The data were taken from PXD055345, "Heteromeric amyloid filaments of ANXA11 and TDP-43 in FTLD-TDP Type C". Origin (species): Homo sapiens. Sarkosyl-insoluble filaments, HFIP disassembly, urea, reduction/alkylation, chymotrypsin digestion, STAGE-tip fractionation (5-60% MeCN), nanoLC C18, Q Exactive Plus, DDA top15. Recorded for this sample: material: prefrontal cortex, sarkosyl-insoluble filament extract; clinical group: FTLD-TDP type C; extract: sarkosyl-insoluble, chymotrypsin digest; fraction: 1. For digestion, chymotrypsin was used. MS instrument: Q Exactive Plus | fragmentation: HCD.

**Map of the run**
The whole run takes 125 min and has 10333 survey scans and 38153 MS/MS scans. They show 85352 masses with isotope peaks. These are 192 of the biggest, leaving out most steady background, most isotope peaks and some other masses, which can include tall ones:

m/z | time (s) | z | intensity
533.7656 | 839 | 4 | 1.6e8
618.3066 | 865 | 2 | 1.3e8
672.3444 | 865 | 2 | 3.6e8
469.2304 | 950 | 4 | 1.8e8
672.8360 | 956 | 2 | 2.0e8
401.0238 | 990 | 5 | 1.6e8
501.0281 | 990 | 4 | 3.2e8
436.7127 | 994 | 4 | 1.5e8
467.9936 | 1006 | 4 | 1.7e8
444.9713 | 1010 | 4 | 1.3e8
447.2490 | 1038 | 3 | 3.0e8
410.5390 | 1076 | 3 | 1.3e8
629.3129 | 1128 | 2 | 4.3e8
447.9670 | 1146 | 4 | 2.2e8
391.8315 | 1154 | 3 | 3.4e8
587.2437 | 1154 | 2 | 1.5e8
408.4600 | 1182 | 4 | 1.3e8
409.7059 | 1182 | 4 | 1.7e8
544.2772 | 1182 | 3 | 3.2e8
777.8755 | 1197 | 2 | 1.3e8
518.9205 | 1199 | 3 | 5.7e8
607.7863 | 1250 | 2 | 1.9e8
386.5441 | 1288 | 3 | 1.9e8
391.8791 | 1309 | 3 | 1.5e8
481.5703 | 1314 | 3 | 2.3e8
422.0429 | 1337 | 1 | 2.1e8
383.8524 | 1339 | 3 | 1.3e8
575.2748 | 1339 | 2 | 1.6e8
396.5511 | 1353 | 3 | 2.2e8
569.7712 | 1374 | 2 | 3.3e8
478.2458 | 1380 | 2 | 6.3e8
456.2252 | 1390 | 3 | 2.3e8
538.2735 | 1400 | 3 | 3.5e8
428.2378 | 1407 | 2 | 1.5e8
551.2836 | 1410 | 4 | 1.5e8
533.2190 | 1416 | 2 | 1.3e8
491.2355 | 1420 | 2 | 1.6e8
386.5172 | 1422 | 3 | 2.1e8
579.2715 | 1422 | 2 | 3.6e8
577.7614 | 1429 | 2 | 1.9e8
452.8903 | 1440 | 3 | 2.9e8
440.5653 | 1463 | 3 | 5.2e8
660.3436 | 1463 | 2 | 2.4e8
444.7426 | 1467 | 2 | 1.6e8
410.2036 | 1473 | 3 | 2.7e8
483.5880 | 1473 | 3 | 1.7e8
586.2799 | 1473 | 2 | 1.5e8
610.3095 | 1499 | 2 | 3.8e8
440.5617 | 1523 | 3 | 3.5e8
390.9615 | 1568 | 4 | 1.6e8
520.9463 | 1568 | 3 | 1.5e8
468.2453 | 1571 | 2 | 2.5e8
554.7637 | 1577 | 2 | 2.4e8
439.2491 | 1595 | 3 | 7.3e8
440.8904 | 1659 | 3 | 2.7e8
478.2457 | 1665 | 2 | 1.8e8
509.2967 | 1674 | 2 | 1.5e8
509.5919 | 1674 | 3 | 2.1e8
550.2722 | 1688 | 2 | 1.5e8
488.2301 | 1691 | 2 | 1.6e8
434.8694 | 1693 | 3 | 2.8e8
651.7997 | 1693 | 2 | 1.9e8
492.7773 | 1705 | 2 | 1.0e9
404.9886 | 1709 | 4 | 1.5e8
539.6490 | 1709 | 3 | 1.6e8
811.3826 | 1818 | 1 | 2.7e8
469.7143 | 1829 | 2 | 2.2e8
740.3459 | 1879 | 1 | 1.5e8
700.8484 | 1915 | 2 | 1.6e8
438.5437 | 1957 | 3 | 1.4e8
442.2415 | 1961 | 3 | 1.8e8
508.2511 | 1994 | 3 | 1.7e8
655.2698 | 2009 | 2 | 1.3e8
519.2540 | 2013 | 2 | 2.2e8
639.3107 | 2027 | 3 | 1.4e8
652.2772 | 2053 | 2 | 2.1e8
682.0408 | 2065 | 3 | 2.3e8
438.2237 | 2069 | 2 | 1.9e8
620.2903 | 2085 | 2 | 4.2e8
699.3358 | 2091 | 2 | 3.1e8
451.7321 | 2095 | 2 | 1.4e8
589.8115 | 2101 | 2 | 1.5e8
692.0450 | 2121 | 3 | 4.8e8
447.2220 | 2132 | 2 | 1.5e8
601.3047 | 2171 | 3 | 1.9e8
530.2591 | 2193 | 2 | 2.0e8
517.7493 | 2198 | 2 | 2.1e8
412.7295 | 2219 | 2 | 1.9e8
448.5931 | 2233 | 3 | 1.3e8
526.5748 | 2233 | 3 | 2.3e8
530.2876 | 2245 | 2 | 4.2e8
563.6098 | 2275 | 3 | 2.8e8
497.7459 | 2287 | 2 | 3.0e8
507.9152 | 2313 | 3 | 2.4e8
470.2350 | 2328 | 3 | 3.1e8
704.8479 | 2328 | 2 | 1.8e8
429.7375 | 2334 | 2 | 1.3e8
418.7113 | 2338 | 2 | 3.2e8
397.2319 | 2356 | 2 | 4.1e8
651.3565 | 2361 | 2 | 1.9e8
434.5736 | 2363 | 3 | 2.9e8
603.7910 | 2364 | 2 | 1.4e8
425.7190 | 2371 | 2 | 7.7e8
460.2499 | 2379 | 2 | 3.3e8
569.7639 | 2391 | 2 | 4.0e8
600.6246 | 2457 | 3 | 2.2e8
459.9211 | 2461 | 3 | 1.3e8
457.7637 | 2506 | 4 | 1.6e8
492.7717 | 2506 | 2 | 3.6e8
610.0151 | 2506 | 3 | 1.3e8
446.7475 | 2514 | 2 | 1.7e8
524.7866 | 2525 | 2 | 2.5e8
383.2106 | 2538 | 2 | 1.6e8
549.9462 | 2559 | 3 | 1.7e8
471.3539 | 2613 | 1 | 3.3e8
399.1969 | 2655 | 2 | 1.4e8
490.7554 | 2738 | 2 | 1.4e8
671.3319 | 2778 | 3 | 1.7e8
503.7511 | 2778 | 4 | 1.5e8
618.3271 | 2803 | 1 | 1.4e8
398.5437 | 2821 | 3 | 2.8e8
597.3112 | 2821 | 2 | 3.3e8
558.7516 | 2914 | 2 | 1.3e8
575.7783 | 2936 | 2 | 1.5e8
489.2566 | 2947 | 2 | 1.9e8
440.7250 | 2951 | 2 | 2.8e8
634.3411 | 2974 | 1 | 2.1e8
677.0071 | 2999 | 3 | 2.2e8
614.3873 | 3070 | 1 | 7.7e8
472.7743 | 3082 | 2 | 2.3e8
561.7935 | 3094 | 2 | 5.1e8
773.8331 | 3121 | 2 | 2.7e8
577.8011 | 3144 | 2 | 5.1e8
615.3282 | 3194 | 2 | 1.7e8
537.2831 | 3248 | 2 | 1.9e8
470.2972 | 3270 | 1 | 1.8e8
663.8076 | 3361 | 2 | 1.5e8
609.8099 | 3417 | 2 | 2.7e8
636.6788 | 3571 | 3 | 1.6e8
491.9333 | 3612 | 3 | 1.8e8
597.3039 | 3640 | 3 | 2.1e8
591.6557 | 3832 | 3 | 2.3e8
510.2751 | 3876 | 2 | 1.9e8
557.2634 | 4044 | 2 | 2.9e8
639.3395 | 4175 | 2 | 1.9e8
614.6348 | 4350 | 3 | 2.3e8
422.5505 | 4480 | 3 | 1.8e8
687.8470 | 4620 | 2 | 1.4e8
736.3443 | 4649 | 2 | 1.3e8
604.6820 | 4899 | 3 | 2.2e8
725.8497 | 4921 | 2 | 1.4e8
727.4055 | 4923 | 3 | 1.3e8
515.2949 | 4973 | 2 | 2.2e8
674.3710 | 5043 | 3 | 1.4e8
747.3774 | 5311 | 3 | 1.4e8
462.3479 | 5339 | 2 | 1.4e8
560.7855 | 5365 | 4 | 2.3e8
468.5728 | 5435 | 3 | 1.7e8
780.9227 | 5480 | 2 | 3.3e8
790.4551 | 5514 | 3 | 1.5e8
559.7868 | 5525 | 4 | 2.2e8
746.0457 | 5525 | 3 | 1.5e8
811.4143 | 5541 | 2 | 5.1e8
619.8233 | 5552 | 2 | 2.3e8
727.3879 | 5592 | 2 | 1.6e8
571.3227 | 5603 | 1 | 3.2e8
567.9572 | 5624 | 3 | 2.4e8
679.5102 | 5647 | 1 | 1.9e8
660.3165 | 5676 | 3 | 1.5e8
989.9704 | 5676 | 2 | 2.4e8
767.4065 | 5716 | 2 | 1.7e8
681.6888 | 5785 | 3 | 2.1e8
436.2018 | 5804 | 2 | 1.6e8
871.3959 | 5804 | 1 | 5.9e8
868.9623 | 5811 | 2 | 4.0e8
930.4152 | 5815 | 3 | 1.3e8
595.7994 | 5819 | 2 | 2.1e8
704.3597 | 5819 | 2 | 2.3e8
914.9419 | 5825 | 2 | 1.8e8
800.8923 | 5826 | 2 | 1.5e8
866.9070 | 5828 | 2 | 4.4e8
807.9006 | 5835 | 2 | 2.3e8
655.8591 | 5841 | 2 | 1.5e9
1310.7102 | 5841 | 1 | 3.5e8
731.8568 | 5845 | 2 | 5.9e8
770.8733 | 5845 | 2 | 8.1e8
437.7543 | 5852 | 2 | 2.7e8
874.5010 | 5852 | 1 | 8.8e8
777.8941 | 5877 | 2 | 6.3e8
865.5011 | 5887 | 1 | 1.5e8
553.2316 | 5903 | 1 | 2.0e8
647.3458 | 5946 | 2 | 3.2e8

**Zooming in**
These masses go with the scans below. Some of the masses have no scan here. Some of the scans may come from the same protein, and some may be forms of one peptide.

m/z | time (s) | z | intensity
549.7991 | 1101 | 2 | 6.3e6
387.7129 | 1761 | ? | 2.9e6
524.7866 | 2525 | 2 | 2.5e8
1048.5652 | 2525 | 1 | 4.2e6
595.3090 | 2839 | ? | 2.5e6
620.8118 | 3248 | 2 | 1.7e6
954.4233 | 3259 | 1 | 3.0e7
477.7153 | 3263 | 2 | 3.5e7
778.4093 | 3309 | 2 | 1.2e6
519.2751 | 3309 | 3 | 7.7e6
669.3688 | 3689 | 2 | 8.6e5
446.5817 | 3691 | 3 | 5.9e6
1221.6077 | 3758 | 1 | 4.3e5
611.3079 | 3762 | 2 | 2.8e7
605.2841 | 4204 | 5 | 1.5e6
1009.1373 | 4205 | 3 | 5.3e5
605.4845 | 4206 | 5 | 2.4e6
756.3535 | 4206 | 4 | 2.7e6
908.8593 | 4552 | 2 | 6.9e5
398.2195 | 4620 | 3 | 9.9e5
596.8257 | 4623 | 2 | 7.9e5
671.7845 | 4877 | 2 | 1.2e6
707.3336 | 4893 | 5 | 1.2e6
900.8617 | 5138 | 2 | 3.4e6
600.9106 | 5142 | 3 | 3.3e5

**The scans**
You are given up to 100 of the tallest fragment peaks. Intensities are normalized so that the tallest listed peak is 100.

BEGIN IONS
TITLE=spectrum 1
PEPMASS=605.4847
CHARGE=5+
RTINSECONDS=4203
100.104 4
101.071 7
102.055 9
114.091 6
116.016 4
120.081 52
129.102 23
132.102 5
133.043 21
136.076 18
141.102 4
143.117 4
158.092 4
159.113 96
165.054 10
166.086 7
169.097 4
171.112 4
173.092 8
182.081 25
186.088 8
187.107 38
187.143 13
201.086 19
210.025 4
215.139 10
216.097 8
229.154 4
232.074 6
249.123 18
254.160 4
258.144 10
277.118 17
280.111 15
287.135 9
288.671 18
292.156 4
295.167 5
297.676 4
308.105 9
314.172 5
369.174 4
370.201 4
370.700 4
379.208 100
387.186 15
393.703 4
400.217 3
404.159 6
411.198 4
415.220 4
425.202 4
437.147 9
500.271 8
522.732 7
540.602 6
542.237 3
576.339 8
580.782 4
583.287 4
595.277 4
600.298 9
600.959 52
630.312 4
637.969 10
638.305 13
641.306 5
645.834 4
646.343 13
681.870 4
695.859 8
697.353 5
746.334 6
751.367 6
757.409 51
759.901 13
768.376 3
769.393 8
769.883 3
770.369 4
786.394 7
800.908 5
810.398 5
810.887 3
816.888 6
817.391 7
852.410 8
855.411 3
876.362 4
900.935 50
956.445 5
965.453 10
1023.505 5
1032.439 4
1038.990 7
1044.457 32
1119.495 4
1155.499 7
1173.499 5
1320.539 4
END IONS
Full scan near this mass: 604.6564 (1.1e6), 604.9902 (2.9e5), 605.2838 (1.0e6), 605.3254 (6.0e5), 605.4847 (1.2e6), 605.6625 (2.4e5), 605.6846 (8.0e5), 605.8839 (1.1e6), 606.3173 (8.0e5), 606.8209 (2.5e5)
Peak labels: {"101.071": "immonium Q", "102.055": "immonium E", "120.081": "immonium F", "133.043": "immonium C(cam)", "136.076": "immonium Y", "143.117": "int VA-CO", "158.092": "int NA-CO", "159.113": "a2+", "169.097": "b2-H2O+", "171.112": "int VA", "173.092": "int AE-CO", "182.081": "y1+", "186.088": "int NA", "187.107": "b2+", "187.143": "int IT-CO", "201.086": "int AE", "215.139": "int IT", "216.097": "int TN", "232.074": "int AC[+57.0215]", "249.123": "int FE-CO", "254.160": "int PR", "258.144": "b3+", "277.118": "int FE", "280.111": "int C[+57.0215]F-CO", "287.135": "int TNA", "308.105": "int C[+57.0215]F", "314.172": "int AEI", "369.174": "b4-H2O+", "379.208": "y6++", "387.186": "b4+", "400.217": "int ITNA", "404.159": "int KC[+57.0215]D", "411.198": "int PANQ", "415.220": "int AEIT", "437.147": "int C[+57.0215]FE", "500.271": "b5+", "542.237": "int PANQM", "576.339": "int PRHGK", "580.782": "y9++", "600.959": "y15+++", "630.312": "y10++", "641.306": "int PANQMV", "697.353": "b7-H2O+", "746.334": "y18+++", "757.409": "y6+", "786.394": "b8+", "816.888": "y13++", "817.391": "y13++ isotope", "852.410": "y14++", "855.411": "y7-NH3+", "900.935": "y15++", "956.445": "y16-H2O++", "965.453": "y16++", "1038.990": "y17++"}
What it could be: {"SVAEITNAC[+57.0215]FEPANQMVKC[+57.0215]DPRHGKY isolated at M+1": 0.99}
Source protein: Tubulin alpha-1A chain (TUBA1A, Q71U36) (or a close relative)

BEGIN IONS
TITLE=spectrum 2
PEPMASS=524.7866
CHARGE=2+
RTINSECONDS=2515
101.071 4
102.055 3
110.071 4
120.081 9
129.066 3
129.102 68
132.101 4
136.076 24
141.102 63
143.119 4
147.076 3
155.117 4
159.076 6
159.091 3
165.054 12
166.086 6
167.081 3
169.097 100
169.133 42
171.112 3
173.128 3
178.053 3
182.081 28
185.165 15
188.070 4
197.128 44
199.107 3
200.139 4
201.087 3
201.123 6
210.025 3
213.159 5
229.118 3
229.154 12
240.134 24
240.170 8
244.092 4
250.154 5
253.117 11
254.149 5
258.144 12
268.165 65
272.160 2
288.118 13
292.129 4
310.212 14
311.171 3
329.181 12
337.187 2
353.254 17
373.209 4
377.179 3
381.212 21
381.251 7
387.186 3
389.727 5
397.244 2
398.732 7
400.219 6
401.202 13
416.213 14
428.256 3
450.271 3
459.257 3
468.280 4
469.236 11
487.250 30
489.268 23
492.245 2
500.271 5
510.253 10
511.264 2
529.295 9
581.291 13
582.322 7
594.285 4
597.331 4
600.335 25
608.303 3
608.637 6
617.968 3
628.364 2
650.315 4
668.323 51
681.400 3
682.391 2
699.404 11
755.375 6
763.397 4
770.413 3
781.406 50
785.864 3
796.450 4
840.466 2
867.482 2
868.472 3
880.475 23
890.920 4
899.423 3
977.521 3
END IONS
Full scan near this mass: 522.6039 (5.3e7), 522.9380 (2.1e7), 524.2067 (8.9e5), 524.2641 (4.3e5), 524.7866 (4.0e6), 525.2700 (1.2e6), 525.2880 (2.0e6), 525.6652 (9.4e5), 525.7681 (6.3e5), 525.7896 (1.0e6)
Peak labels: {"102.055": "immonium E", "136.076": "immonium Y", "141.102": "a2+", "159.076": "int SA", "169.097": "b2+", "169.133": "int PV-CO", "173.128": "int IS-CO", "182.081": "y1+", "185.165": "int VI-CO", "197.128": "int PV", "200.139": "int KA", "201.087": "int AE", "201.123": "int IS", "213.159": "int VI", "240.134": "int EK-H2O", "240.170": "a3+", "250.154": "b3-H2O+", "253.117": "y2+", "254.149": "int ISA-H2O", "258.144": "int EK", "268.165": "b3+", "272.160": "int ISA", "288.118": "int SAE", "310.212": "int PVI", "311.171": "int AEK-H2O", "329.181": "int AEK", "353.254": "a4+", "381.212": "y3+", "381.251": "b4+", "389.727": "b8-H2O++", "397.244": "int PVIS", "398.732": "b8++", "400.219": "int AEKA", "401.202": "int ISAE", "416.213": "int SAEK", "450.271": "b5-H2O+", "468.280": "b5+", "489.268": "y9++", "492.245": "y4-H2O+", "510.253": "y4+", "581.291": "y5+", "650.315": "y6-H2O+", "668.323": "y6+", "763.397": "y7-H2O+", "781.406": "y7+", "796.450": "b8+", "880.475": "y8+", "977.521": "y9+"}
What it could be: {"APVISAEKAY": 0.99}
Source protein: Tubulin alpha-1A chain (TUBA1A, Q71U36) (or a close relative)

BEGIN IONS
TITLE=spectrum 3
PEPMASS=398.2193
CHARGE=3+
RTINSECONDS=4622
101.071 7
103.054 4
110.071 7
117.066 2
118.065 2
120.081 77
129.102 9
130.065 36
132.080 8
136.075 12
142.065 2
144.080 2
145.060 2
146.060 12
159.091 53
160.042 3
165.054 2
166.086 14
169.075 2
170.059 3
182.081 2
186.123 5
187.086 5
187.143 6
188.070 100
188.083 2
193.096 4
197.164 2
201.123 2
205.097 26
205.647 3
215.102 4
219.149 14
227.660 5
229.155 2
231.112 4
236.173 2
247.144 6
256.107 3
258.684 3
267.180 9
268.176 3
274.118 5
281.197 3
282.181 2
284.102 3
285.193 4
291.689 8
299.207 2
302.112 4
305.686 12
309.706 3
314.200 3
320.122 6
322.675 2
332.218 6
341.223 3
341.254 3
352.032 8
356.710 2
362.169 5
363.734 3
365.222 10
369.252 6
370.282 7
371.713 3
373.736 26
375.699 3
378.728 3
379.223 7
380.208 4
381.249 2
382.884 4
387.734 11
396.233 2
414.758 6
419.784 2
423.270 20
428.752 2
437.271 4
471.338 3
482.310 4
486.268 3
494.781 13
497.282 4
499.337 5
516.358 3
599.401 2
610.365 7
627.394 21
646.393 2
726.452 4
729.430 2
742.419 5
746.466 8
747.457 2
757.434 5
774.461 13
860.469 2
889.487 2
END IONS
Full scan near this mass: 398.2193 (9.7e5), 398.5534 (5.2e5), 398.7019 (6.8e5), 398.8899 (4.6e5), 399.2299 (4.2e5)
Peak labels: {"101.071": "immonium Q", "120.081": "immonium F", "159.091": "immonium W", "187.086": "y1-H2O+", "205.097": "y1+", "268.176": "b2-NH3+", "302.112": "y2-H2O+", "305.686": "b5-NH3++", "314.200": "b5++", "320.122": "y2+", "362.169": "int FVD", "378.728": "b6-H2O++", "379.223": "b6-NH3++", "387.734": "b6++", "428.752": "b7-NH3++", "437.271": "b7++", "471.338": "a4+", "482.310": "b4-NH3+", "486.268": "b8-NH3++", "494.781": "b8++", "499.337": "b4+", "599.401": "a5+", "610.365": "b5-NH3+", "627.394": "b5+", "746.466": "a6+", "757.434": "b6-NH3+", "774.461": "b6+"}
What it could be: {"KRTIQFVDW": 0.99}
Source protein: Tubulin alpha-1A chain (TUBA1A, Q71U36) (or a close relative)

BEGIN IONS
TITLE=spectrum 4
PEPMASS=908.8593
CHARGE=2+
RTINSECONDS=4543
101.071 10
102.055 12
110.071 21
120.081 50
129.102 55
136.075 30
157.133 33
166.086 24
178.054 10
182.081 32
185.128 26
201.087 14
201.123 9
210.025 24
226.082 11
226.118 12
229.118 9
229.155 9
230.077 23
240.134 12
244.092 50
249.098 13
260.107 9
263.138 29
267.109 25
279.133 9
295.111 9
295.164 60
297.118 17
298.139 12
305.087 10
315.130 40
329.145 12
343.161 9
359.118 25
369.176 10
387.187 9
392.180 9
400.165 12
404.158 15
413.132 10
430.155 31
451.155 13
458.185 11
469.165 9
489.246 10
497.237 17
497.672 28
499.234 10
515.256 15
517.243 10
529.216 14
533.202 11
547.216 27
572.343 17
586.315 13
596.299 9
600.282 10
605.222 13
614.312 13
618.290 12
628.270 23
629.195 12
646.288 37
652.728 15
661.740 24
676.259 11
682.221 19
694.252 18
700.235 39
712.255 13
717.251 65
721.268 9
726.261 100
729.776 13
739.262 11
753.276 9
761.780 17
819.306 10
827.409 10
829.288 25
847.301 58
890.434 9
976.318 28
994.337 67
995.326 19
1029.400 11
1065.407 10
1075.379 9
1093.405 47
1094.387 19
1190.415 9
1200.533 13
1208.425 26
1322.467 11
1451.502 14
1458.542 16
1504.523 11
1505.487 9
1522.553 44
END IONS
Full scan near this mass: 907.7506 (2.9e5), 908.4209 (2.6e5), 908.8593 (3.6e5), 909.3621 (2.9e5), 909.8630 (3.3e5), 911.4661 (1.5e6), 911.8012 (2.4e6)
Peak labels: {"102.055": "a1+", "110.071": "immonium H", "120.081": "immonium F", "136.075": "immonium Y", "157.133": "int AI-CO", "182.081": "y1+", "185.128": "int AI", "201.087": "int EA", "226.082": "int NE-H2O", "230.077": "int DN", "244.092": "int NE", "249.098": "b2-H2O+", "267.109": "b2+", "295.111": "int FM[+15.9949]", "295.164": "y2+", "297.118": "int NEA-H2O", "315.130": "int NEA", "329.145": "int VDN", "359.118": "int DNE", "430.155": "int DNEA", "451.155": "b4-H2O+", "458.185": "int VDNE", "469.165": "b4+", "497.672": "b8++", "629.195": "b5+", "661.740": "b11++", "682.221": "b6-H2O+", "700.235": "b6+", "717.251": "b12-H2O++", "726.261": "b12++", "761.780": "b13++", "819.306": "a7+", "829.288": "b7-H2O+", "847.301": "b7+", "976.318": "b8-H2O+", "994.337": "b8+", "1029.400": "b9-CH4SO+", "1065.407": "a9+", "1093.405": "b9+", "1190.415": "b10-H2O+", "1208.425": "b10+", "1322.467": "b11+", "1522.553": "b13+"}
What it could be: {"EHSDC[+57.0215]AFM[+15.9949]VDNEAIY": 0.99}
Source protein: Tubulin alpha-1A chain (TUBA1A, Q71U36) (or a close relative)

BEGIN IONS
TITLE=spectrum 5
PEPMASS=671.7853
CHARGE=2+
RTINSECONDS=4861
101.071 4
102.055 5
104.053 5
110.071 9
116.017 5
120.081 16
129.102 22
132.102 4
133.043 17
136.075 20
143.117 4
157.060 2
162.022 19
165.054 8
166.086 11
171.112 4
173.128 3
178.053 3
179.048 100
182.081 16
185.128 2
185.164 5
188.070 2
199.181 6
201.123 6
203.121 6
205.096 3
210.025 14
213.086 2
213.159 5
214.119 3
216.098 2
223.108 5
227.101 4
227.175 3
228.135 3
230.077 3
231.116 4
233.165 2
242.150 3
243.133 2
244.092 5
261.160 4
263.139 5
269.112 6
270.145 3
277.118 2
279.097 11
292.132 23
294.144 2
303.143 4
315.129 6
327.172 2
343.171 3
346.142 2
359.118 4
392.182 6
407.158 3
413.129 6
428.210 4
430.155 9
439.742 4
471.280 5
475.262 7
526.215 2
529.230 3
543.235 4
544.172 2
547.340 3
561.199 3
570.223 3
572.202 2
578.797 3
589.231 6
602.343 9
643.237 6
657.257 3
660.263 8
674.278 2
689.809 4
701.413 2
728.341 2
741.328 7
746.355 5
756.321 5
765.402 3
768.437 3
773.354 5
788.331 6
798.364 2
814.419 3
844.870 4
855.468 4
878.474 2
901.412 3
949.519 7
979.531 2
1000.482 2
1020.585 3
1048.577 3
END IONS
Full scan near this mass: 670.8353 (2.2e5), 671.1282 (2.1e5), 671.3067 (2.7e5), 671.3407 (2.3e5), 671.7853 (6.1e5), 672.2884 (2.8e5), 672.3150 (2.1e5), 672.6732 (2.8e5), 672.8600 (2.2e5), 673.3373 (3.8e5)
Peak labels: {"102.055": "immonium E", "104.053": "immonium M", "133.043": "immonium C(cam)", "136.075": "immonium Y", "179.048": "y1+", "203.121": "a2+", "231.116": "b2+", "292.132": "y2+", "315.129": "int NEA", "346.142": "b3+", "359.118": "int DNE", "392.182": "int IYD", "407.158": "y3+", "428.210": "int NEAI", "430.155": "int DNEA", "570.223": "y4+", "572.202": "b5-NH3+", "589.231": "b5+", "643.237": "b6-NH3+", "660.263": "b6+", "756.321": "b7-NH3+", "773.354": "b7+"}
What it could be: {"MVDNEAIYDIC[+57.0215]": 0.99}
Source protein: Tubulin alpha-1A chain (TUBA1A, Q71U36) (or a close relative)

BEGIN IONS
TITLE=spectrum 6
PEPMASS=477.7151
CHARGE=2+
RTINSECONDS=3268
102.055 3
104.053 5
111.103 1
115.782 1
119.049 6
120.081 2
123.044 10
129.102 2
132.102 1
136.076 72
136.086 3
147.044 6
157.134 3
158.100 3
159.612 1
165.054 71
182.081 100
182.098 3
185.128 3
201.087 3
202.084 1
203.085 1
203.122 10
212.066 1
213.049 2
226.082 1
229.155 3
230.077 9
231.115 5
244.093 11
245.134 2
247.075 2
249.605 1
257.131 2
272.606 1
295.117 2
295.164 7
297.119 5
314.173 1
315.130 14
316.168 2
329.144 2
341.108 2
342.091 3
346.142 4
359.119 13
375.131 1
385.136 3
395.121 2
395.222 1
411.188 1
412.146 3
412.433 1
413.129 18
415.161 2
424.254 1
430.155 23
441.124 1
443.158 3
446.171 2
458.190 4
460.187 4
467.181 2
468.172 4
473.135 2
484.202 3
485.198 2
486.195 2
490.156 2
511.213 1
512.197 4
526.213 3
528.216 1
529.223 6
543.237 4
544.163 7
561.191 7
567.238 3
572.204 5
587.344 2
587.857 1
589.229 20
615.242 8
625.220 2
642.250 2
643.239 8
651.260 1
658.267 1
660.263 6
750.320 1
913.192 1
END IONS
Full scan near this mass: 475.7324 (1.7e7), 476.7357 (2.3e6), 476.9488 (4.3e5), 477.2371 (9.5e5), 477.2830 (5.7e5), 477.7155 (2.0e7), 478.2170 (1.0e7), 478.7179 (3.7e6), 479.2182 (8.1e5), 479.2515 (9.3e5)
Against scan 5, this peptide measures about 388.14 Da lighter. Shared peaks include scan 5's b2+, b3+, b5+ and b6+. Shifted by that mass: scan 5's y4+ to 182.081 (y1+ here).
Peak labels: {"102.055": "immonium E", "104.053": "immonium M", "136.076": "immonium Y", "157.134": "int AI-CO", "182.081": "y1+", "185.128": "int AI", "201.087": "int EA", "202.084": "int DN-CO", "203.122": "a2+", "226.082": "int NE-H2O", "230.077": "int DN", "231.115": "b2+", "244.093": "int NE", "295.164": "y2+", "297.119": "int NEA-H2O", "314.173": "int EAI", "315.130": "int NEA", "329.144": "int VDN", "341.108": "int DNE-H2O", "346.142": "b3+", "359.119": "int DNE", "430.155": "int DNEA", "443.158": "b4-NH3+", "458.190": "int VDNE", "460.187": "b4+", "572.204": "b5-NH3+", "589.229": "b5+", "642.250": "b6-H2O+", "643.239": "b6-NH3+", "660.263": "b6+"}
What it could be: {"MVDNEAIY": 0.95}
Source protein: Tubulin alpha-1A chain (TUBA1A, Q71U36) (or a close relative)

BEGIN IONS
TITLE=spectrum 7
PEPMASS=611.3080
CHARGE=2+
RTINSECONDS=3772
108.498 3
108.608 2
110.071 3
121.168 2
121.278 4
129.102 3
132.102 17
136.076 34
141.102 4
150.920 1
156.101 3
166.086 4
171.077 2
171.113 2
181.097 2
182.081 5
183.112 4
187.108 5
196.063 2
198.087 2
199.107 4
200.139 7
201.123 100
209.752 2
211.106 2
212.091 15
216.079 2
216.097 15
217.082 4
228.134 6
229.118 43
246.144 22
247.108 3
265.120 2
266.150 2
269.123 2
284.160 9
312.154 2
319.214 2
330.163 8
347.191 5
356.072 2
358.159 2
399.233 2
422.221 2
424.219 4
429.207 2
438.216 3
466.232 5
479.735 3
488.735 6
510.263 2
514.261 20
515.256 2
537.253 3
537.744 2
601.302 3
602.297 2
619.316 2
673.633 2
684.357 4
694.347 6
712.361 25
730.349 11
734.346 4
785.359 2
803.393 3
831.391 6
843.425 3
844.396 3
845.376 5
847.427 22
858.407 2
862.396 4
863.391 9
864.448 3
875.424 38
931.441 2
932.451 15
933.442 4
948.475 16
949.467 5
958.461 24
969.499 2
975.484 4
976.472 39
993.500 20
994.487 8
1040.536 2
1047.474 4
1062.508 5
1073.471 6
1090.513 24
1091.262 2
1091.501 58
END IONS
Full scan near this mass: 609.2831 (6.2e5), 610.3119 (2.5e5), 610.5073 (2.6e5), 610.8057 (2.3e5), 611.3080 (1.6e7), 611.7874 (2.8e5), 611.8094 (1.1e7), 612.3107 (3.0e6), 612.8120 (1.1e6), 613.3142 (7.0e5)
Peak labels: {"132.102": "y1+", "136.076": "immonium Y", "171.113": "int PT-CO", "181.097": "int PT-H2O", "198.087": "int TN-H2O", "199.107": "int PT", "201.123": "a2+", "211.106": "b2-H2O+", "216.097": "int TN", "228.134": "y2-H2O+", "229.118": "b2+", "246.144": "y2+", "247.108": "int TY-H2O", "265.120": "int TY", "330.163": "a3+", "347.191": "y3+", "358.159": "b3+", "399.233": "int IER", "424.219": "y7-NH3++", "429.207": "b7-H2O++", "438.216": "b7++", "479.735": "b8-H2O++", "488.735": "b8++", "514.261": "b4+", "537.253": "b9-NH3++", "602.297": "parent-H2O++", "694.347": "b6-H2O+", "712.361": "b6+", "847.427": "y7-NH3+", "864.448": "y7+", "875.424": "b7+", "948.475": "a8+", "958.461": "b8-H2O+", "975.484": "y8-H2O+", "976.472": "b8+", "993.500": "y8+", "1090.513": "b9+"}
What it could be: {"DIERPTYTNL": 0.99}
Source protein: Tubulin alpha-1A chain (TUBA1A, Q71U36) (or a close relative)

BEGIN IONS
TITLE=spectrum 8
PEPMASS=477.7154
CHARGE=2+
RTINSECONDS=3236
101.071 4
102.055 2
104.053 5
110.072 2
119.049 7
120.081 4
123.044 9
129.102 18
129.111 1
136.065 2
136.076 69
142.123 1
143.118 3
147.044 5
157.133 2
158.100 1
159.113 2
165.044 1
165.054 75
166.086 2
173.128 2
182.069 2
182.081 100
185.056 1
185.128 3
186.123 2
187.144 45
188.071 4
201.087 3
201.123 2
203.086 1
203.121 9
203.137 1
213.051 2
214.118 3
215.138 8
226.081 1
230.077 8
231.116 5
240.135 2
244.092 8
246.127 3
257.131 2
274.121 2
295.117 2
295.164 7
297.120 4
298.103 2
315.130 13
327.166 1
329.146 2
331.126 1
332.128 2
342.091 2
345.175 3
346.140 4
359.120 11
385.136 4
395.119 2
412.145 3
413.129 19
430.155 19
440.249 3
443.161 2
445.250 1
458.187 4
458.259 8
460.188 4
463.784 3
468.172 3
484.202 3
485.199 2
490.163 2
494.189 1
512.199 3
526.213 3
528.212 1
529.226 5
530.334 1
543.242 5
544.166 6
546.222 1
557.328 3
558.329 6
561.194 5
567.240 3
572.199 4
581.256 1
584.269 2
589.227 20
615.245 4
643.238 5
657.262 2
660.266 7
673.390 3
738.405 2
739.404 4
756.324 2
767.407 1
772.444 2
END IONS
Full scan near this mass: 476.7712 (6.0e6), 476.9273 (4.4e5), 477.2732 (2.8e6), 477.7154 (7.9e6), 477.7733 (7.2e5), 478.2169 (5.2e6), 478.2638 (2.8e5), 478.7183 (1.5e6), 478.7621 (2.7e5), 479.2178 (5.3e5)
Same precursor as scan 6. Shared peaks include scan 6's b2+, b3+, b4+, b5+, b6+, y1+ and y2+.
Peak labels: {"102.055": "immonium E", "104.053": "immonium M", "136.076": "immonium Y", "182.081": "y1+", "203.121": "a2+", "231.116": "b2+", "295.164": "y2+", "297.120": "int NEA-H2O", "315.130": "int NEA", "329.146": "int VDN", "346.140": "b3+", "359.120": "int DNE", "430.155": "int DNEA", "443.161": "b4-NH3+", "458.187": "int VDNE", "460.188": "b4+", "572.199": "b5-NH3+", "589.227": "b5+", "643.238": "b6-NH3+", "660.266": "b6+", "756.324": "b7-NH3+"}
What it could be: {"MVDNEAIY": 0.95}
Source protein: Tubulin alpha-1A chain (TUBA1A, Q71U36) (or a close relative)

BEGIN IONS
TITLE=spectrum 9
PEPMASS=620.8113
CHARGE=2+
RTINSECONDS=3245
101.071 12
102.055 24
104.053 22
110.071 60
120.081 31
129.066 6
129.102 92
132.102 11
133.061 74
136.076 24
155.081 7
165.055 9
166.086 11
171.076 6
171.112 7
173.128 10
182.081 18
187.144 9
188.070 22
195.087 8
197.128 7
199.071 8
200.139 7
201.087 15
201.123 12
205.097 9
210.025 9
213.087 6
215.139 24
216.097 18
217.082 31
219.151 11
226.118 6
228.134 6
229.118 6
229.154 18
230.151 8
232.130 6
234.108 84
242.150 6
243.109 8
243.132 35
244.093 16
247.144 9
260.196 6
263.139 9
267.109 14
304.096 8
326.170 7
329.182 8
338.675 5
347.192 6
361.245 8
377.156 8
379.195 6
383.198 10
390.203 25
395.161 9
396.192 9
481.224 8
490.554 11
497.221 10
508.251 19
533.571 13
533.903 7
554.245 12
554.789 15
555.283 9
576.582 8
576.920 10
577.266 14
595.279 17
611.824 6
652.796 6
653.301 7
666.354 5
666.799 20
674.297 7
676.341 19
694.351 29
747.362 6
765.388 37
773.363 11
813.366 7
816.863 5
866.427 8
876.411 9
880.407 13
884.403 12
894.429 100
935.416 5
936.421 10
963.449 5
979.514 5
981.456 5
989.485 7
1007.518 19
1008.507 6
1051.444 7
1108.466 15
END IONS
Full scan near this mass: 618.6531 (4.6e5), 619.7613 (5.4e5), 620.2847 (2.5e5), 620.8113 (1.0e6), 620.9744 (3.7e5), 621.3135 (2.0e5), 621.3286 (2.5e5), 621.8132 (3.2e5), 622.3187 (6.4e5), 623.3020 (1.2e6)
Peak labels: {"101.071": "immonium Q", "102.055": "immonium E", "110.071": "immonium H", "133.061": "y1+", "171.112": "int VA", "173.128": "int LS-CO", "187.144": "int IT-CO", "197.128": "int IT-H2O", "201.087": "int AE", "201.123": "int LS", "215.139": "int IT", "216.097": "y2-H2O+", "217.082": "y2-NH3+", "234.108": "y2+", "242.150": "int QL", "243.132": "int EI", "267.109": "b2+", "329.182": "y3-H2O+", "338.675": "b6-H2O++", "347.192": "y3+", "377.156": "b3-H2O+", "383.198": "b7++", "508.251": "b4+", "554.789": "b10++", "595.279": "b5+", "666.354": "a6+", "676.341": "b6-H2O+", "694.351": "b6+", "765.388": "b7+", "894.429": "b8+", "979.514": "a9+", "1007.518": "b9+"}
What it could be: {"HEQLSVAEITN": 0.99}
Source protein: Tubulin alpha-1A chain (TUBA1A, Q71U36) (or a close relative)

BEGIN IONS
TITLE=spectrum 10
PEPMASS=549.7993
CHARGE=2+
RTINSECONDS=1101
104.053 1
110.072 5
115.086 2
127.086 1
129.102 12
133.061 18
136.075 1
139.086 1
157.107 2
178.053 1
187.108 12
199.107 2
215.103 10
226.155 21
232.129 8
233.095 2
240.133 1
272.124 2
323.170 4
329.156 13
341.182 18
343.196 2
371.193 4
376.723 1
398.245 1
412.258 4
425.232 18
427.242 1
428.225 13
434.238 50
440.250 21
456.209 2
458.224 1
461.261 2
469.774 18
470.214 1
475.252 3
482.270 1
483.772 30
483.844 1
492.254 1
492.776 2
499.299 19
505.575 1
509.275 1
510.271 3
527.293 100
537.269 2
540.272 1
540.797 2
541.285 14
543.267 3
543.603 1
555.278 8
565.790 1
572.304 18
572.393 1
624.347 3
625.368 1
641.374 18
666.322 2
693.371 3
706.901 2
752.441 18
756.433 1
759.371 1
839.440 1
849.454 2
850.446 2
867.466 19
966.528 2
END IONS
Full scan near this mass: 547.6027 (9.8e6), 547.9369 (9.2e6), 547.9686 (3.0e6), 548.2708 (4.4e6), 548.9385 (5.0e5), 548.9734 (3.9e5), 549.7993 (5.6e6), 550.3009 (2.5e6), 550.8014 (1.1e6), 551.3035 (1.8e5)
Peak labels: {"133.061": "y1+", "215.103": "y2-NH3+", "226.155": "int PK", "232.129": "y2+", "272.124": "int GDV", "329.156": "b3+", "341.182": "int PKD", "343.196": "int KDV", "371.193": "int GDVV", "376.723": "b7++", "425.232": "b8-H2O++", "428.225": "b4+", "434.238": "b8++", "440.250": "int VPKD", "458.224": "y4-NH3+", "475.252": "y4+", "483.772": "b9++", "499.299": "a5+", "510.271": "b5-NH3+", "527.293": "b5+", "540.797": "parent-H2O++", "541.285": "parent-NH3++", "555.278": "y5-NH3+", "572.304": "y5+", "624.347": "b6+", "752.441": "b7+", "849.454": "b8-H2O+", "850.446": "b8-NH3+", "867.466": "b8+", "966.528": "b9+"}
What it could be: {"RGDVVPKDVN": 0.99}
Source protein: Tubulin alpha-1A chain (TUBA1A, Q71U36) (or a close relative)

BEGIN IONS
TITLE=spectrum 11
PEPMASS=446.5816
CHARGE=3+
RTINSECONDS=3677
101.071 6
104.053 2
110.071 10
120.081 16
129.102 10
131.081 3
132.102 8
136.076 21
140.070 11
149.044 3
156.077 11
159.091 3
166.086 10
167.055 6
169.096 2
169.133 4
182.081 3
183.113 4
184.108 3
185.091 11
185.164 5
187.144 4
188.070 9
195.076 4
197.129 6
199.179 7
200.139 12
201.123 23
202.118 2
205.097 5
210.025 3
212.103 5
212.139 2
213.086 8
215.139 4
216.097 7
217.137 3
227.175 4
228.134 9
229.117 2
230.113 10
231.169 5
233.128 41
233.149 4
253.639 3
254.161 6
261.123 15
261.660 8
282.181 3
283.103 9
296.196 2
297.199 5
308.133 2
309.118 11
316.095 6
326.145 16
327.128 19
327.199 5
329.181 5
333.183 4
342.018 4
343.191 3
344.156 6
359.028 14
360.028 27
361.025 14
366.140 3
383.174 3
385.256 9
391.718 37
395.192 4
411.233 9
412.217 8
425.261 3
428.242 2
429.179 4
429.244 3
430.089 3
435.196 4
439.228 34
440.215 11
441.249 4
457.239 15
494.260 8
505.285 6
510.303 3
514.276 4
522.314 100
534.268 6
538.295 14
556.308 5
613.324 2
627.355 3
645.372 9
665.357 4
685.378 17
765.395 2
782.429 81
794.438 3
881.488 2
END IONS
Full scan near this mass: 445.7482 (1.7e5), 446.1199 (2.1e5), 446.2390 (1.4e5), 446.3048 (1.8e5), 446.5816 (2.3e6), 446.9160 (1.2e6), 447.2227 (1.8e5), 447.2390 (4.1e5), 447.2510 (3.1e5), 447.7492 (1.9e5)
Peak labels: {"101.071": "a1+", "110.071": "immonium H", "136.076": "immonium Y", "156.077": "y1+", "169.133": "int VP-CO", "197.129": "int VP", "200.139": "int NL-CO", "202.118": "a2+", "212.103": "b2-H2O+", "213.086": "b2-NH3+", "216.097": "int TN", "228.134": "int NL", "230.113": "b2+", "233.128": "int PY-CO", "254.161": "int PR", "261.123": "int PY", "261.660": "y4++", "326.145": "b3-H2O+", "327.128": "b3-NH3+", "327.199": "int NLV", "329.181": "int TNL", "343.191": "y5++", "344.156": "b3+", "391.718": "y6++", "425.261": "y3+", "429.244": "a4+", "439.228": "b4-H2O+", "440.215": "b4-NH3+", "441.249": "y7++", "457.239": "b4+", "505.285": "y4-NH3+", "514.276": "int PYPR", "522.314": "y4+", "538.295": "b5-H2O+", "556.308": "b5+", "685.378": "y5+", "765.395": "y6-NH3+", "782.429": "y6+"}
What it could be: {"QTNLVPYPRIH": 0.99}
Source protein: Tubulin alpha-1A chain (TUBA1A, Q71U36) (or a close relative)

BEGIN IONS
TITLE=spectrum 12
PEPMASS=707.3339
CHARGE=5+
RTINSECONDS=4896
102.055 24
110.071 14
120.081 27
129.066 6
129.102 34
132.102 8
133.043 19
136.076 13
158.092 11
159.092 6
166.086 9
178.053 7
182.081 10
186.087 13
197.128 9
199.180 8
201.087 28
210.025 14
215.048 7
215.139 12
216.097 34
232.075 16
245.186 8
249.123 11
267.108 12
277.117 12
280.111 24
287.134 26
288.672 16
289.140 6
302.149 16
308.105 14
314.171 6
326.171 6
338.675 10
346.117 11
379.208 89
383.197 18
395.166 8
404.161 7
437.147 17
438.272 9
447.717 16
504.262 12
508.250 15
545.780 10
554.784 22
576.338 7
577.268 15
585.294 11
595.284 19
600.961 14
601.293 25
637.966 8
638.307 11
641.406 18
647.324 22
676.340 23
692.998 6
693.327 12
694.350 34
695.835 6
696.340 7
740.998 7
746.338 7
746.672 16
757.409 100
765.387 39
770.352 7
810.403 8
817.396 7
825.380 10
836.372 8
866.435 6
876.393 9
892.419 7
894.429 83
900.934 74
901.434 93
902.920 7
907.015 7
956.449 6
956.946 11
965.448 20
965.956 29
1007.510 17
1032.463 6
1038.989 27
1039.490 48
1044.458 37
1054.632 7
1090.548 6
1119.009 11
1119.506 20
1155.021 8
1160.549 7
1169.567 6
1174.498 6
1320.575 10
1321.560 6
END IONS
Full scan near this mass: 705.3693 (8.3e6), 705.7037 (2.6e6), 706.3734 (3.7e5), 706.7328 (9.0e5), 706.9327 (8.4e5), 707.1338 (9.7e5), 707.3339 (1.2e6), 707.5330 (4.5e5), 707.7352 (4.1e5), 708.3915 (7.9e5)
Peak labels: {"102.055": "immonium E", "110.071": "immonium H", "120.081": "immonium F", "133.043": "immonium C(cam)", "136.076": "immonium Y", "158.092": "int NA-CO", "182.081": "y1+", "186.087": "int NA", "197.128": "int IT-H2O", "201.087": "int AE", "215.139": "int IT", "216.097": "int TN", "232.075": "int AC[+57.0215]", "249.123": "int FE-CO", "267.108": "b2+", "277.117": "int FE", "280.111": "int C[+57.0215]F-CO", "287.134": "int TNA", "289.140": "b5-H2O++", "308.105": "int C[+57.0215]F", "314.171": "int AEI", "338.675": "b6-H2O++", "346.117": "int NAC[+57.0215]", "379.208": "y6++", "383.197": "b7++", "395.166": "b3+", "404.161": "int KC[+57.0215]D", "437.147": "int C[+57.0215]FE", "447.717": "b8++", "508.250": "b4+", "545.780": "b10-H2O++", "554.784": "b10++", "576.338": "int PRHGK", "577.268": "b5-H2O+", "595.284": "b5+", "600.961": "y15+++", "601.293": "y15+++ isotope", "647.324": "b12++", "676.340": "b6-H2O+", "692.998": "y17+++", "693.327": "y17+++ isotope", "694.350": "b6+", "695.835": "y11++", "696.340": "y11++ isotope", "746.338": "y18+++", "746.672": "y18+++ isotope", "757.409": "y6+", "765.387": "b7+", "866.435": "a8+", "892.419": "y15-NH3++", "894.429": "b8+", "900.934": "y15++", "901.434": "y15++ isotope", "956.449": "y16-H2O++", "956.946": "y16-NH3++", "965.448": "y16++", "965.956": "y16++ isotope", "1007.510": "b9+", "1032.463": "y8+", "1038.989": "y17++", "1039.490": "y17++ isotope", "1090.548": "b10-H2O+", "1119.009": "y18++", "1119.506": "y18++ isotope"}
What it could be: {"HEQLSVAEITNAC[+57.0215]FEPANQMVKC[+57.0215]DPRHGKY isolated at M+3": 0.90}
Source protein: Tubulin alpha-1A chain (TUBA1A, Q71U36) (or a close relative)

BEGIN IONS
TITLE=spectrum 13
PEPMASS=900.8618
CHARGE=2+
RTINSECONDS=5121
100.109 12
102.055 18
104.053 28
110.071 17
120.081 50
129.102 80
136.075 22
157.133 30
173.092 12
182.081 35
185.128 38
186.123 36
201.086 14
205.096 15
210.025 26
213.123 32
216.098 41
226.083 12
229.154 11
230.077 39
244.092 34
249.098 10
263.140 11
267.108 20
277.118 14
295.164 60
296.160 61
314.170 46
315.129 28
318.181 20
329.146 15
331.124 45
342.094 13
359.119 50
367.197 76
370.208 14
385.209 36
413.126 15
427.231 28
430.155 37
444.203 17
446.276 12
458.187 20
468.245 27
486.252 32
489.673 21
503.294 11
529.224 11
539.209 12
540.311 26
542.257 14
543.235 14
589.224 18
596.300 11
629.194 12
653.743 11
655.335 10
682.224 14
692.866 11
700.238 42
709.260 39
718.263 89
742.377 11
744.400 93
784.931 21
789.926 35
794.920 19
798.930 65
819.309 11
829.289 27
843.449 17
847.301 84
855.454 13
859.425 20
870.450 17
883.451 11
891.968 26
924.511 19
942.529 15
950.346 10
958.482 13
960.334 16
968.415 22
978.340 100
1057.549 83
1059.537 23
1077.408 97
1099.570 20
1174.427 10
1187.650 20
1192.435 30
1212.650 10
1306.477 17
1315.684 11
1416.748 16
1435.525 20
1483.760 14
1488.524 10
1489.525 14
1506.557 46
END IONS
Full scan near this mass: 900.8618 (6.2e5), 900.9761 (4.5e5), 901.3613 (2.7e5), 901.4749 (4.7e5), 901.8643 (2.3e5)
Relative to scan 4, the neutral mass is about 15.99 Da lighter. Recurring here: that scan's b2+, b5+, b6+, b7+, y1+ and y2+. Moved by the same mass, divided by the ion's charge: that scan's b8+ to 978.340, b8++ to 489.673, b9+ to 1077.408, b10+ to 1192.435, b11+ to 1306.477.
Peak labels: {"102.055": "a1+", "104.053": "immonium M", "110.071": "immonium H", "120.081": "immonium F", "136.075": "immonium Y", "182.081": "y1+", "249.098": "b2-H2O+", "267.108": "b2+", "295.164": "y2+", "296.160": "int EAI-H2O", "314.170": "int EAI", "315.129": "int NEA", "329.146": "int VDN", "359.119": "int DNE", "430.155": "int DNEA", "458.187": "int VDNE", "489.673": "b8++", "539.209": "b9++", "629.194": "b5+", "653.743": "b11++", "682.224": "b6-H2O+", "700.238": "b6+", "709.260": "b12-H2O++", "718.263": "b12++", "819.309": "a7+", "829.289": "b7-H2O+", "847.301": "b7+", "950.346": "a8+", "960.334": "b8-H2O+", "978.340": "b8+", "1077.408": "b9+", "1174.427": "b10-H2O+", "1192.435": "b10+", "1306.477": "b11+", "1435.525": "b12+", "1489.525": "b13-NH3+", "1506.557": "b13+"}
What it could be: {"EHSDC[+57.0215]AFMVDNEAIY": 0.99}
Source protein: Tubulin alpha-1A chain (TUBA1A, Q71U36) (or a close relative)

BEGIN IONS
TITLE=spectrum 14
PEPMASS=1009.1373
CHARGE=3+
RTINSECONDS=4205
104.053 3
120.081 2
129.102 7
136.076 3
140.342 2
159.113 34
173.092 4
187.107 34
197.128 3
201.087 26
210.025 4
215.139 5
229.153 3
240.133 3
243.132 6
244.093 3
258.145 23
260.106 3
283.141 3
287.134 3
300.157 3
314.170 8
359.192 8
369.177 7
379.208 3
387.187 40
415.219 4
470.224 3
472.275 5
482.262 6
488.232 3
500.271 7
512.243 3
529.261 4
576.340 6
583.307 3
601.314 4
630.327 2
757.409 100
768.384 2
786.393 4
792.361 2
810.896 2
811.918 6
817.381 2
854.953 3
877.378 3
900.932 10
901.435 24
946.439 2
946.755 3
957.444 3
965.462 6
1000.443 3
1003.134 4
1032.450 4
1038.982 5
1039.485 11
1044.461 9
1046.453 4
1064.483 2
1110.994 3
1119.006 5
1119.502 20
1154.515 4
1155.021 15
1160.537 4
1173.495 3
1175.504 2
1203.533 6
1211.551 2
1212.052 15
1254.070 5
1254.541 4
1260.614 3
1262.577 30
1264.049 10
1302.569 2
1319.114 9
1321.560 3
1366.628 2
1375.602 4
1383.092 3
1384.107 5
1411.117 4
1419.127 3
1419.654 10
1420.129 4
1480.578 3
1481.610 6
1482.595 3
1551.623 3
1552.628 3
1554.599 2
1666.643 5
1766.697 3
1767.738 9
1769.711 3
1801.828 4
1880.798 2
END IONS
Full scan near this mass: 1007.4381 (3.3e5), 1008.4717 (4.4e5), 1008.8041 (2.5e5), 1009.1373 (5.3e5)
Peak labels: {"104.053": "immonium M", "120.081": "immonium F", "136.076": "immonium Y", "159.113": "a2+", "173.092": "int AE-CO", "187.107": "b2+", "197.128": "int IT-H2O", "201.087": "int AE", "215.139": "int IT", "240.133": "b3-H2O+", "243.132": "int EI", "244.093": "int N[+0.9840]Q", "258.145": "b3+", "260.106": "int QM", "287.134": "int TNA", "300.157": "int VAE", "314.170": "int AEI", "359.192": "a4+", "369.177": "b4-H2O+", "379.208": "y6++", "387.187": "b4+", "415.219": "int AEIT", "472.275": "a5+", "482.262": "b5-H2O+", "500.271": "b5+", "576.340": "int PRHGK", "583.307": "b6-H2O+", "601.314": "b6+", "630.327": "y10++", "757.409": "y6+", "768.384": "b8-H2O+", "786.393": "b8+", "817.381": "y13++", "901.435": "y15++", "946.439": "b9+", "957.444": "y16-NH3++", "1032.450": "y8+", "1039.485": "y17++", "1110.994": "y18-NH3++", "1119.502": "y18++", "1155.021": "y19++", "1173.495": "b21-H2O++", "1203.533": "y20-NH3++", "1212.052": "y20++", "1254.070": "y21-NH3++", "1262.577": "y21++", "1302.569": "b12-NH3+", "1319.114": "y22++", "1419.127": "y24++", "1801.828": "y15+"}
What it could be: {"SVAEITNAC[+57.0215]FEPAN[+0.9840]QMVKC[+57.0215]DPRHGKY isolated at M+2": 0.65, "SVAEITNAC[+57.0215]FEPANQ[+0.9840]MVKC[+57.0215]DPRHGKY isolated at M+2": 0.20}
Source protein: Tubulin alpha-1A chain (TUBA1A, Q71U36) (or a close relative)

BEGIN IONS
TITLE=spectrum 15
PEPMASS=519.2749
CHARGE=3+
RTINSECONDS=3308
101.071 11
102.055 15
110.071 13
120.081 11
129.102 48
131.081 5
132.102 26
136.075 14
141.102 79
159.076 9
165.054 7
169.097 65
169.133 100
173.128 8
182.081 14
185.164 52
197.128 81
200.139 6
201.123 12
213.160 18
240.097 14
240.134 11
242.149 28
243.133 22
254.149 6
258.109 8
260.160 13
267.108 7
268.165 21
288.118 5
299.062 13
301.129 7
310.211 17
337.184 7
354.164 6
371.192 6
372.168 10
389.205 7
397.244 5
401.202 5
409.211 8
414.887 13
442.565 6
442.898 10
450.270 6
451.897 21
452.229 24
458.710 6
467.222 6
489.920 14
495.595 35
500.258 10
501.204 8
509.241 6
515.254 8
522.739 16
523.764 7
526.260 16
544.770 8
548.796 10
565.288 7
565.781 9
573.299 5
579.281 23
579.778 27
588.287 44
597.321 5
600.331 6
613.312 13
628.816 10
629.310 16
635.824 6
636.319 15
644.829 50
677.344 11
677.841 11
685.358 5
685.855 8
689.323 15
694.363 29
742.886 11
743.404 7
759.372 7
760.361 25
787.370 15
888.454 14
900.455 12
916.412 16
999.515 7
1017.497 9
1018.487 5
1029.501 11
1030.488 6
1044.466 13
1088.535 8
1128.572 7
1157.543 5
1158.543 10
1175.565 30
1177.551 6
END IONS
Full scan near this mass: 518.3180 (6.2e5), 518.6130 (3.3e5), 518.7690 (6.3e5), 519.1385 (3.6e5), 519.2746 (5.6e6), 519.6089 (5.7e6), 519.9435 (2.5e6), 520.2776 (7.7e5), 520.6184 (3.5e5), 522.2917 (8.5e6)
Compared with scan 2, the neutral mass is about 507.24 Da heavier. The peaks in common include that scan's b2+ and b3+. Moved by the same mass: scan 2's y1+ to 689.323 (y5+ here), y2+ to 760.361 (y6+ here), y3+ to 888.454 (y7+ here), y4+ to 1017.497 (y8+ here), y5+ to 1088.535 (y9+ here).
Peak labels: {"101.071": "immonium Q", "102.055": "immonium E", "110.071": "immonium H", "131.081": "int SA-CO", "132.102": "y1+", "136.075": "immonium Y", "141.102": "a2+", "159.076": "int SA", "169.097": "b2+", "169.133": "int PV-CO", "173.128": "int IS-CO", "185.164": "int VI-CO", "197.128": "int PV", "200.139": "int KA", "201.123": "int IS", "213.160": "int VI", "240.097": "int EQ-H2O", "242.149": "y2-H2O+", "243.133": "y2-NH3+", "258.109": "int EQ", "260.160": "y2+", "267.108": "int HE", "268.165": "b3+", "288.118": "int SAE", "301.129": "int YH", "310.211": "int PVI", "371.192": "y3-H2O+", "372.168": "y6-NH3++", "389.205": "y3+", "397.244": "int PVIS", "401.202": "int ISAE", "450.270": "b5-H2O+", "495.595": "y13+++", "500.258": "int KAYH", "526.260": "y4+", "544.770": "y9++", "579.281": "y10-H2O++", "579.778": "y10-NH3++", "588.287": "y10++", "597.321": "int PVISAE", "635.824": "y11-H2O++", "636.319": "y11-NH3++", "644.829": "y11++", "685.358": "y12-H2O++", "685.855": "y12-NH3++", "689.323": "y5+", "694.363": "y12++", "742.886": "y13++", "760.361": "y6+", "888.454": "y7+", "1017.497": "y8+", "1088.535": "y9+", "1158.543": "y10-NH3+", "1175.565": "y10+"}
What it could be: {"APVISAEKAYHEQL": 0.99}
Source protein: Tubulin alpha-1A chain (TUBA1A, Q71U36) (or a close relative)

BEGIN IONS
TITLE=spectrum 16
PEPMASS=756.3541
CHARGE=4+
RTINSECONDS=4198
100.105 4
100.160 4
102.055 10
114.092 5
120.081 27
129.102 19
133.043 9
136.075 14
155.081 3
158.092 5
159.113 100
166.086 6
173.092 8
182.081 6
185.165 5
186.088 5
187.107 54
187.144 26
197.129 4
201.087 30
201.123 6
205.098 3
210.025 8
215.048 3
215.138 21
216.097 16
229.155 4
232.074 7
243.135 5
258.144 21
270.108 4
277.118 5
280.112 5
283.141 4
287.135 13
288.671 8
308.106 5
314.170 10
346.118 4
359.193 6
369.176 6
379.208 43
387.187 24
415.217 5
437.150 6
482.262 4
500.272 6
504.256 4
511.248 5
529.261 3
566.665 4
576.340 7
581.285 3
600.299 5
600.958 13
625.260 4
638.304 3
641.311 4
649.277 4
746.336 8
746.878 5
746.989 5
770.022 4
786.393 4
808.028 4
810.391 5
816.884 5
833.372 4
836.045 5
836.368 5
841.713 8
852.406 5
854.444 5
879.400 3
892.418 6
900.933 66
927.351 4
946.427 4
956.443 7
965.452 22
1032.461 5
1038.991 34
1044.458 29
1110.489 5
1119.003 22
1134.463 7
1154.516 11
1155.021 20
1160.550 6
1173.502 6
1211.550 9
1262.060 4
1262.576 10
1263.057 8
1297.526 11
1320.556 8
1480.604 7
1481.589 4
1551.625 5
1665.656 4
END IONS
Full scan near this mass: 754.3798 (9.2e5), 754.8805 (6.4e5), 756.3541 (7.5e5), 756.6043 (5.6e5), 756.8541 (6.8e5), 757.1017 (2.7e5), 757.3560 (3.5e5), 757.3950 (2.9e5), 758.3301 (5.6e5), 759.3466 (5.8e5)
Peak labels: {"102.055": "immonium E", "120.081": "immonium F", "133.043": "immonium C(cam)", "136.075": "immonium Y", "158.092": "int NA-CO", "159.113": "a2+", "173.092": "int AE-CO", "182.081": "y1+", "186.088": "int NA", "187.107": "b2+", "187.144": "int IT-CO", "197.129": "int IT-H2O", "201.087": "int AE", "215.138": "int IT", "216.097": "int TN", "232.074": "int AC[+57.0215]", "243.135": "int EI", "258.144": "b3+", "277.118": "int FE", "280.112": "int C[+57.0215]F-CO", "283.141": "int PAN", "287.135": "int TNA", "308.106": "int C[+57.0215]F", "314.170": "int AEI", "346.118": "int NAC[+57.0215]", "359.193": "a4+", "369.176": "b4-H2O+", "379.208": "y6++", "387.187": "b4+", "415.217": "int AEIT", "437.150": "int C[+57.0215]FE", "482.262": "b5-H2O+", "500.272": "b5+", "504.256": "y4+", "600.958": "y15+++", "746.336": "y18+++", "770.022": "y19+++", "786.393": "b8+", "808.028": "y20+++", "816.884": "y13++", "841.713": "y21+++", "852.406": "y14++", "879.400": "y22+++", "892.418": "y15-NH3++", "900.933": "y15++", "946.427": "b9+", "956.443": "y16-H2O++", "965.452": "y16++", "1032.461": "y8+", "1038.991": "y17++", "1110.489": "y18-NH3++", "1119.003": "y18++", "1154.516": "y19++", "1155.021": "y19++ isotope", "1160.550": "y9+", "1173.502": "b21-NH3++", "1211.550": "y20++", "1262.060": "y21++"}
What it could be: {"SVAEITNAC[+57.0215]FEPANQMVKC[+57.0215]DPRHGKY": 0.99}
Source protein: Tubulin alpha-1A chain (TUBA1A, Q71U36) (or a close relative)

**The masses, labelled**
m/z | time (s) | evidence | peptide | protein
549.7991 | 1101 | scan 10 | RGDVVPKDVN | TUBA1A (or a close relative)
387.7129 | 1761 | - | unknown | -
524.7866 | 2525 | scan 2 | APVISAEKAY | TUBA1A (or a close relative)
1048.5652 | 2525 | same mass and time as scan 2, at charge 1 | APVISAEKAY | TUBA1A (or a close relative)
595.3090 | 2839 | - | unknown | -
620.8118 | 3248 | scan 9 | HEQLSVAEITN | TUBA1A (or a close relative)
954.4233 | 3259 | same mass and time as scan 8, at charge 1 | MVDNEAIY | TUBA1A (or a close relative)
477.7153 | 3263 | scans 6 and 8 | MVDNEAIY | TUBA1A (or a close relative)
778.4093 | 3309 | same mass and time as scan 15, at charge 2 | APVISAEKAYHEQL | TUBA1A (or a close relative)
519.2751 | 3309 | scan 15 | APVISAEKAYHEQL | TUBA1A (or a close relative)
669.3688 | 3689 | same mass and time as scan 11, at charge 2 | QTNLVPYPRIH | TUBA1A (or a close relative)
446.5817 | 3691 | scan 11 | QTNLVPYPRIH | TUBA1A (or a close relative)
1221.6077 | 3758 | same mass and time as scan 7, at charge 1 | DIERPTYTNL | TUBA1A (or a close relative)
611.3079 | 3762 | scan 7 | DIERPTYTNL | TUBA1A (or a close relative)
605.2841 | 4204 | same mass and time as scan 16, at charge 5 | SVAEITNAC[+57.0215]FEPANQMVKC[+57.0215]DPRHGKY | TUBA1A (or a close relative)
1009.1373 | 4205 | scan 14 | SVAEITNAC[+57.0215]FEPAN[+0.9840]QMVKC[+57.0215]DPRHGKY isolated at M+2 (uncertain) | TUBA1A (or a close relative)
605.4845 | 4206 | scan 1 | SVAEITNAC[+57.0215]FEPANQMVKC[+57.0215]DPRHGKY isolated at M+1 | TUBA1A (or a close relative)
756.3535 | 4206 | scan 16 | SVAEITNAC[+57.0215]FEPANQMVKC[+57.0215]DPRHGKY | TUBA1A (or a close relative)
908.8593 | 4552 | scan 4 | EHSDC[+57.0215]AFM[+15.9949]VDNEAIY | TUBA1A (or a close relative)
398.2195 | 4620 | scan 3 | KRTIQFVDW | TUBA1A (or a close relative)
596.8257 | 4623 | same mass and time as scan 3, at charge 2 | KRTIQFVDW | TUBA1A (or a close relative)
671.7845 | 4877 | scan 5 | MVDNEAIYDIC[+57.0215] | TUBA1A (or a close relative)
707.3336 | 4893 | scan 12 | HEQLSVAEITNAC[+57.0215]FEPANQMVKC[+57.0215]DPRHGKY isolated at M+3 | TUBA1A (or a close relative)
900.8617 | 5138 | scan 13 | EHSDC[+57.0215]AFMVDNEAIY | TUBA1A (or a close relative)
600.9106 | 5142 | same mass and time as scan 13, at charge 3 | EHSDC[+57.0215]AFMVDNEAIY | TUBA1A (or a close relative)

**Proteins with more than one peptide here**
- Scans 1, 2, 3, 4, 5, 6, 7, 8, 9, 10, 11, 12, 13, 14, 15 and 16: 12 peptides of Tubulin alpha-1A chain (TUBA1A, Q71U36). These scans cover residues 196-213, 218-227, 256-266, 273-312, 320-329 and 338-346 of its 451 residues. Each could also come from a close relative.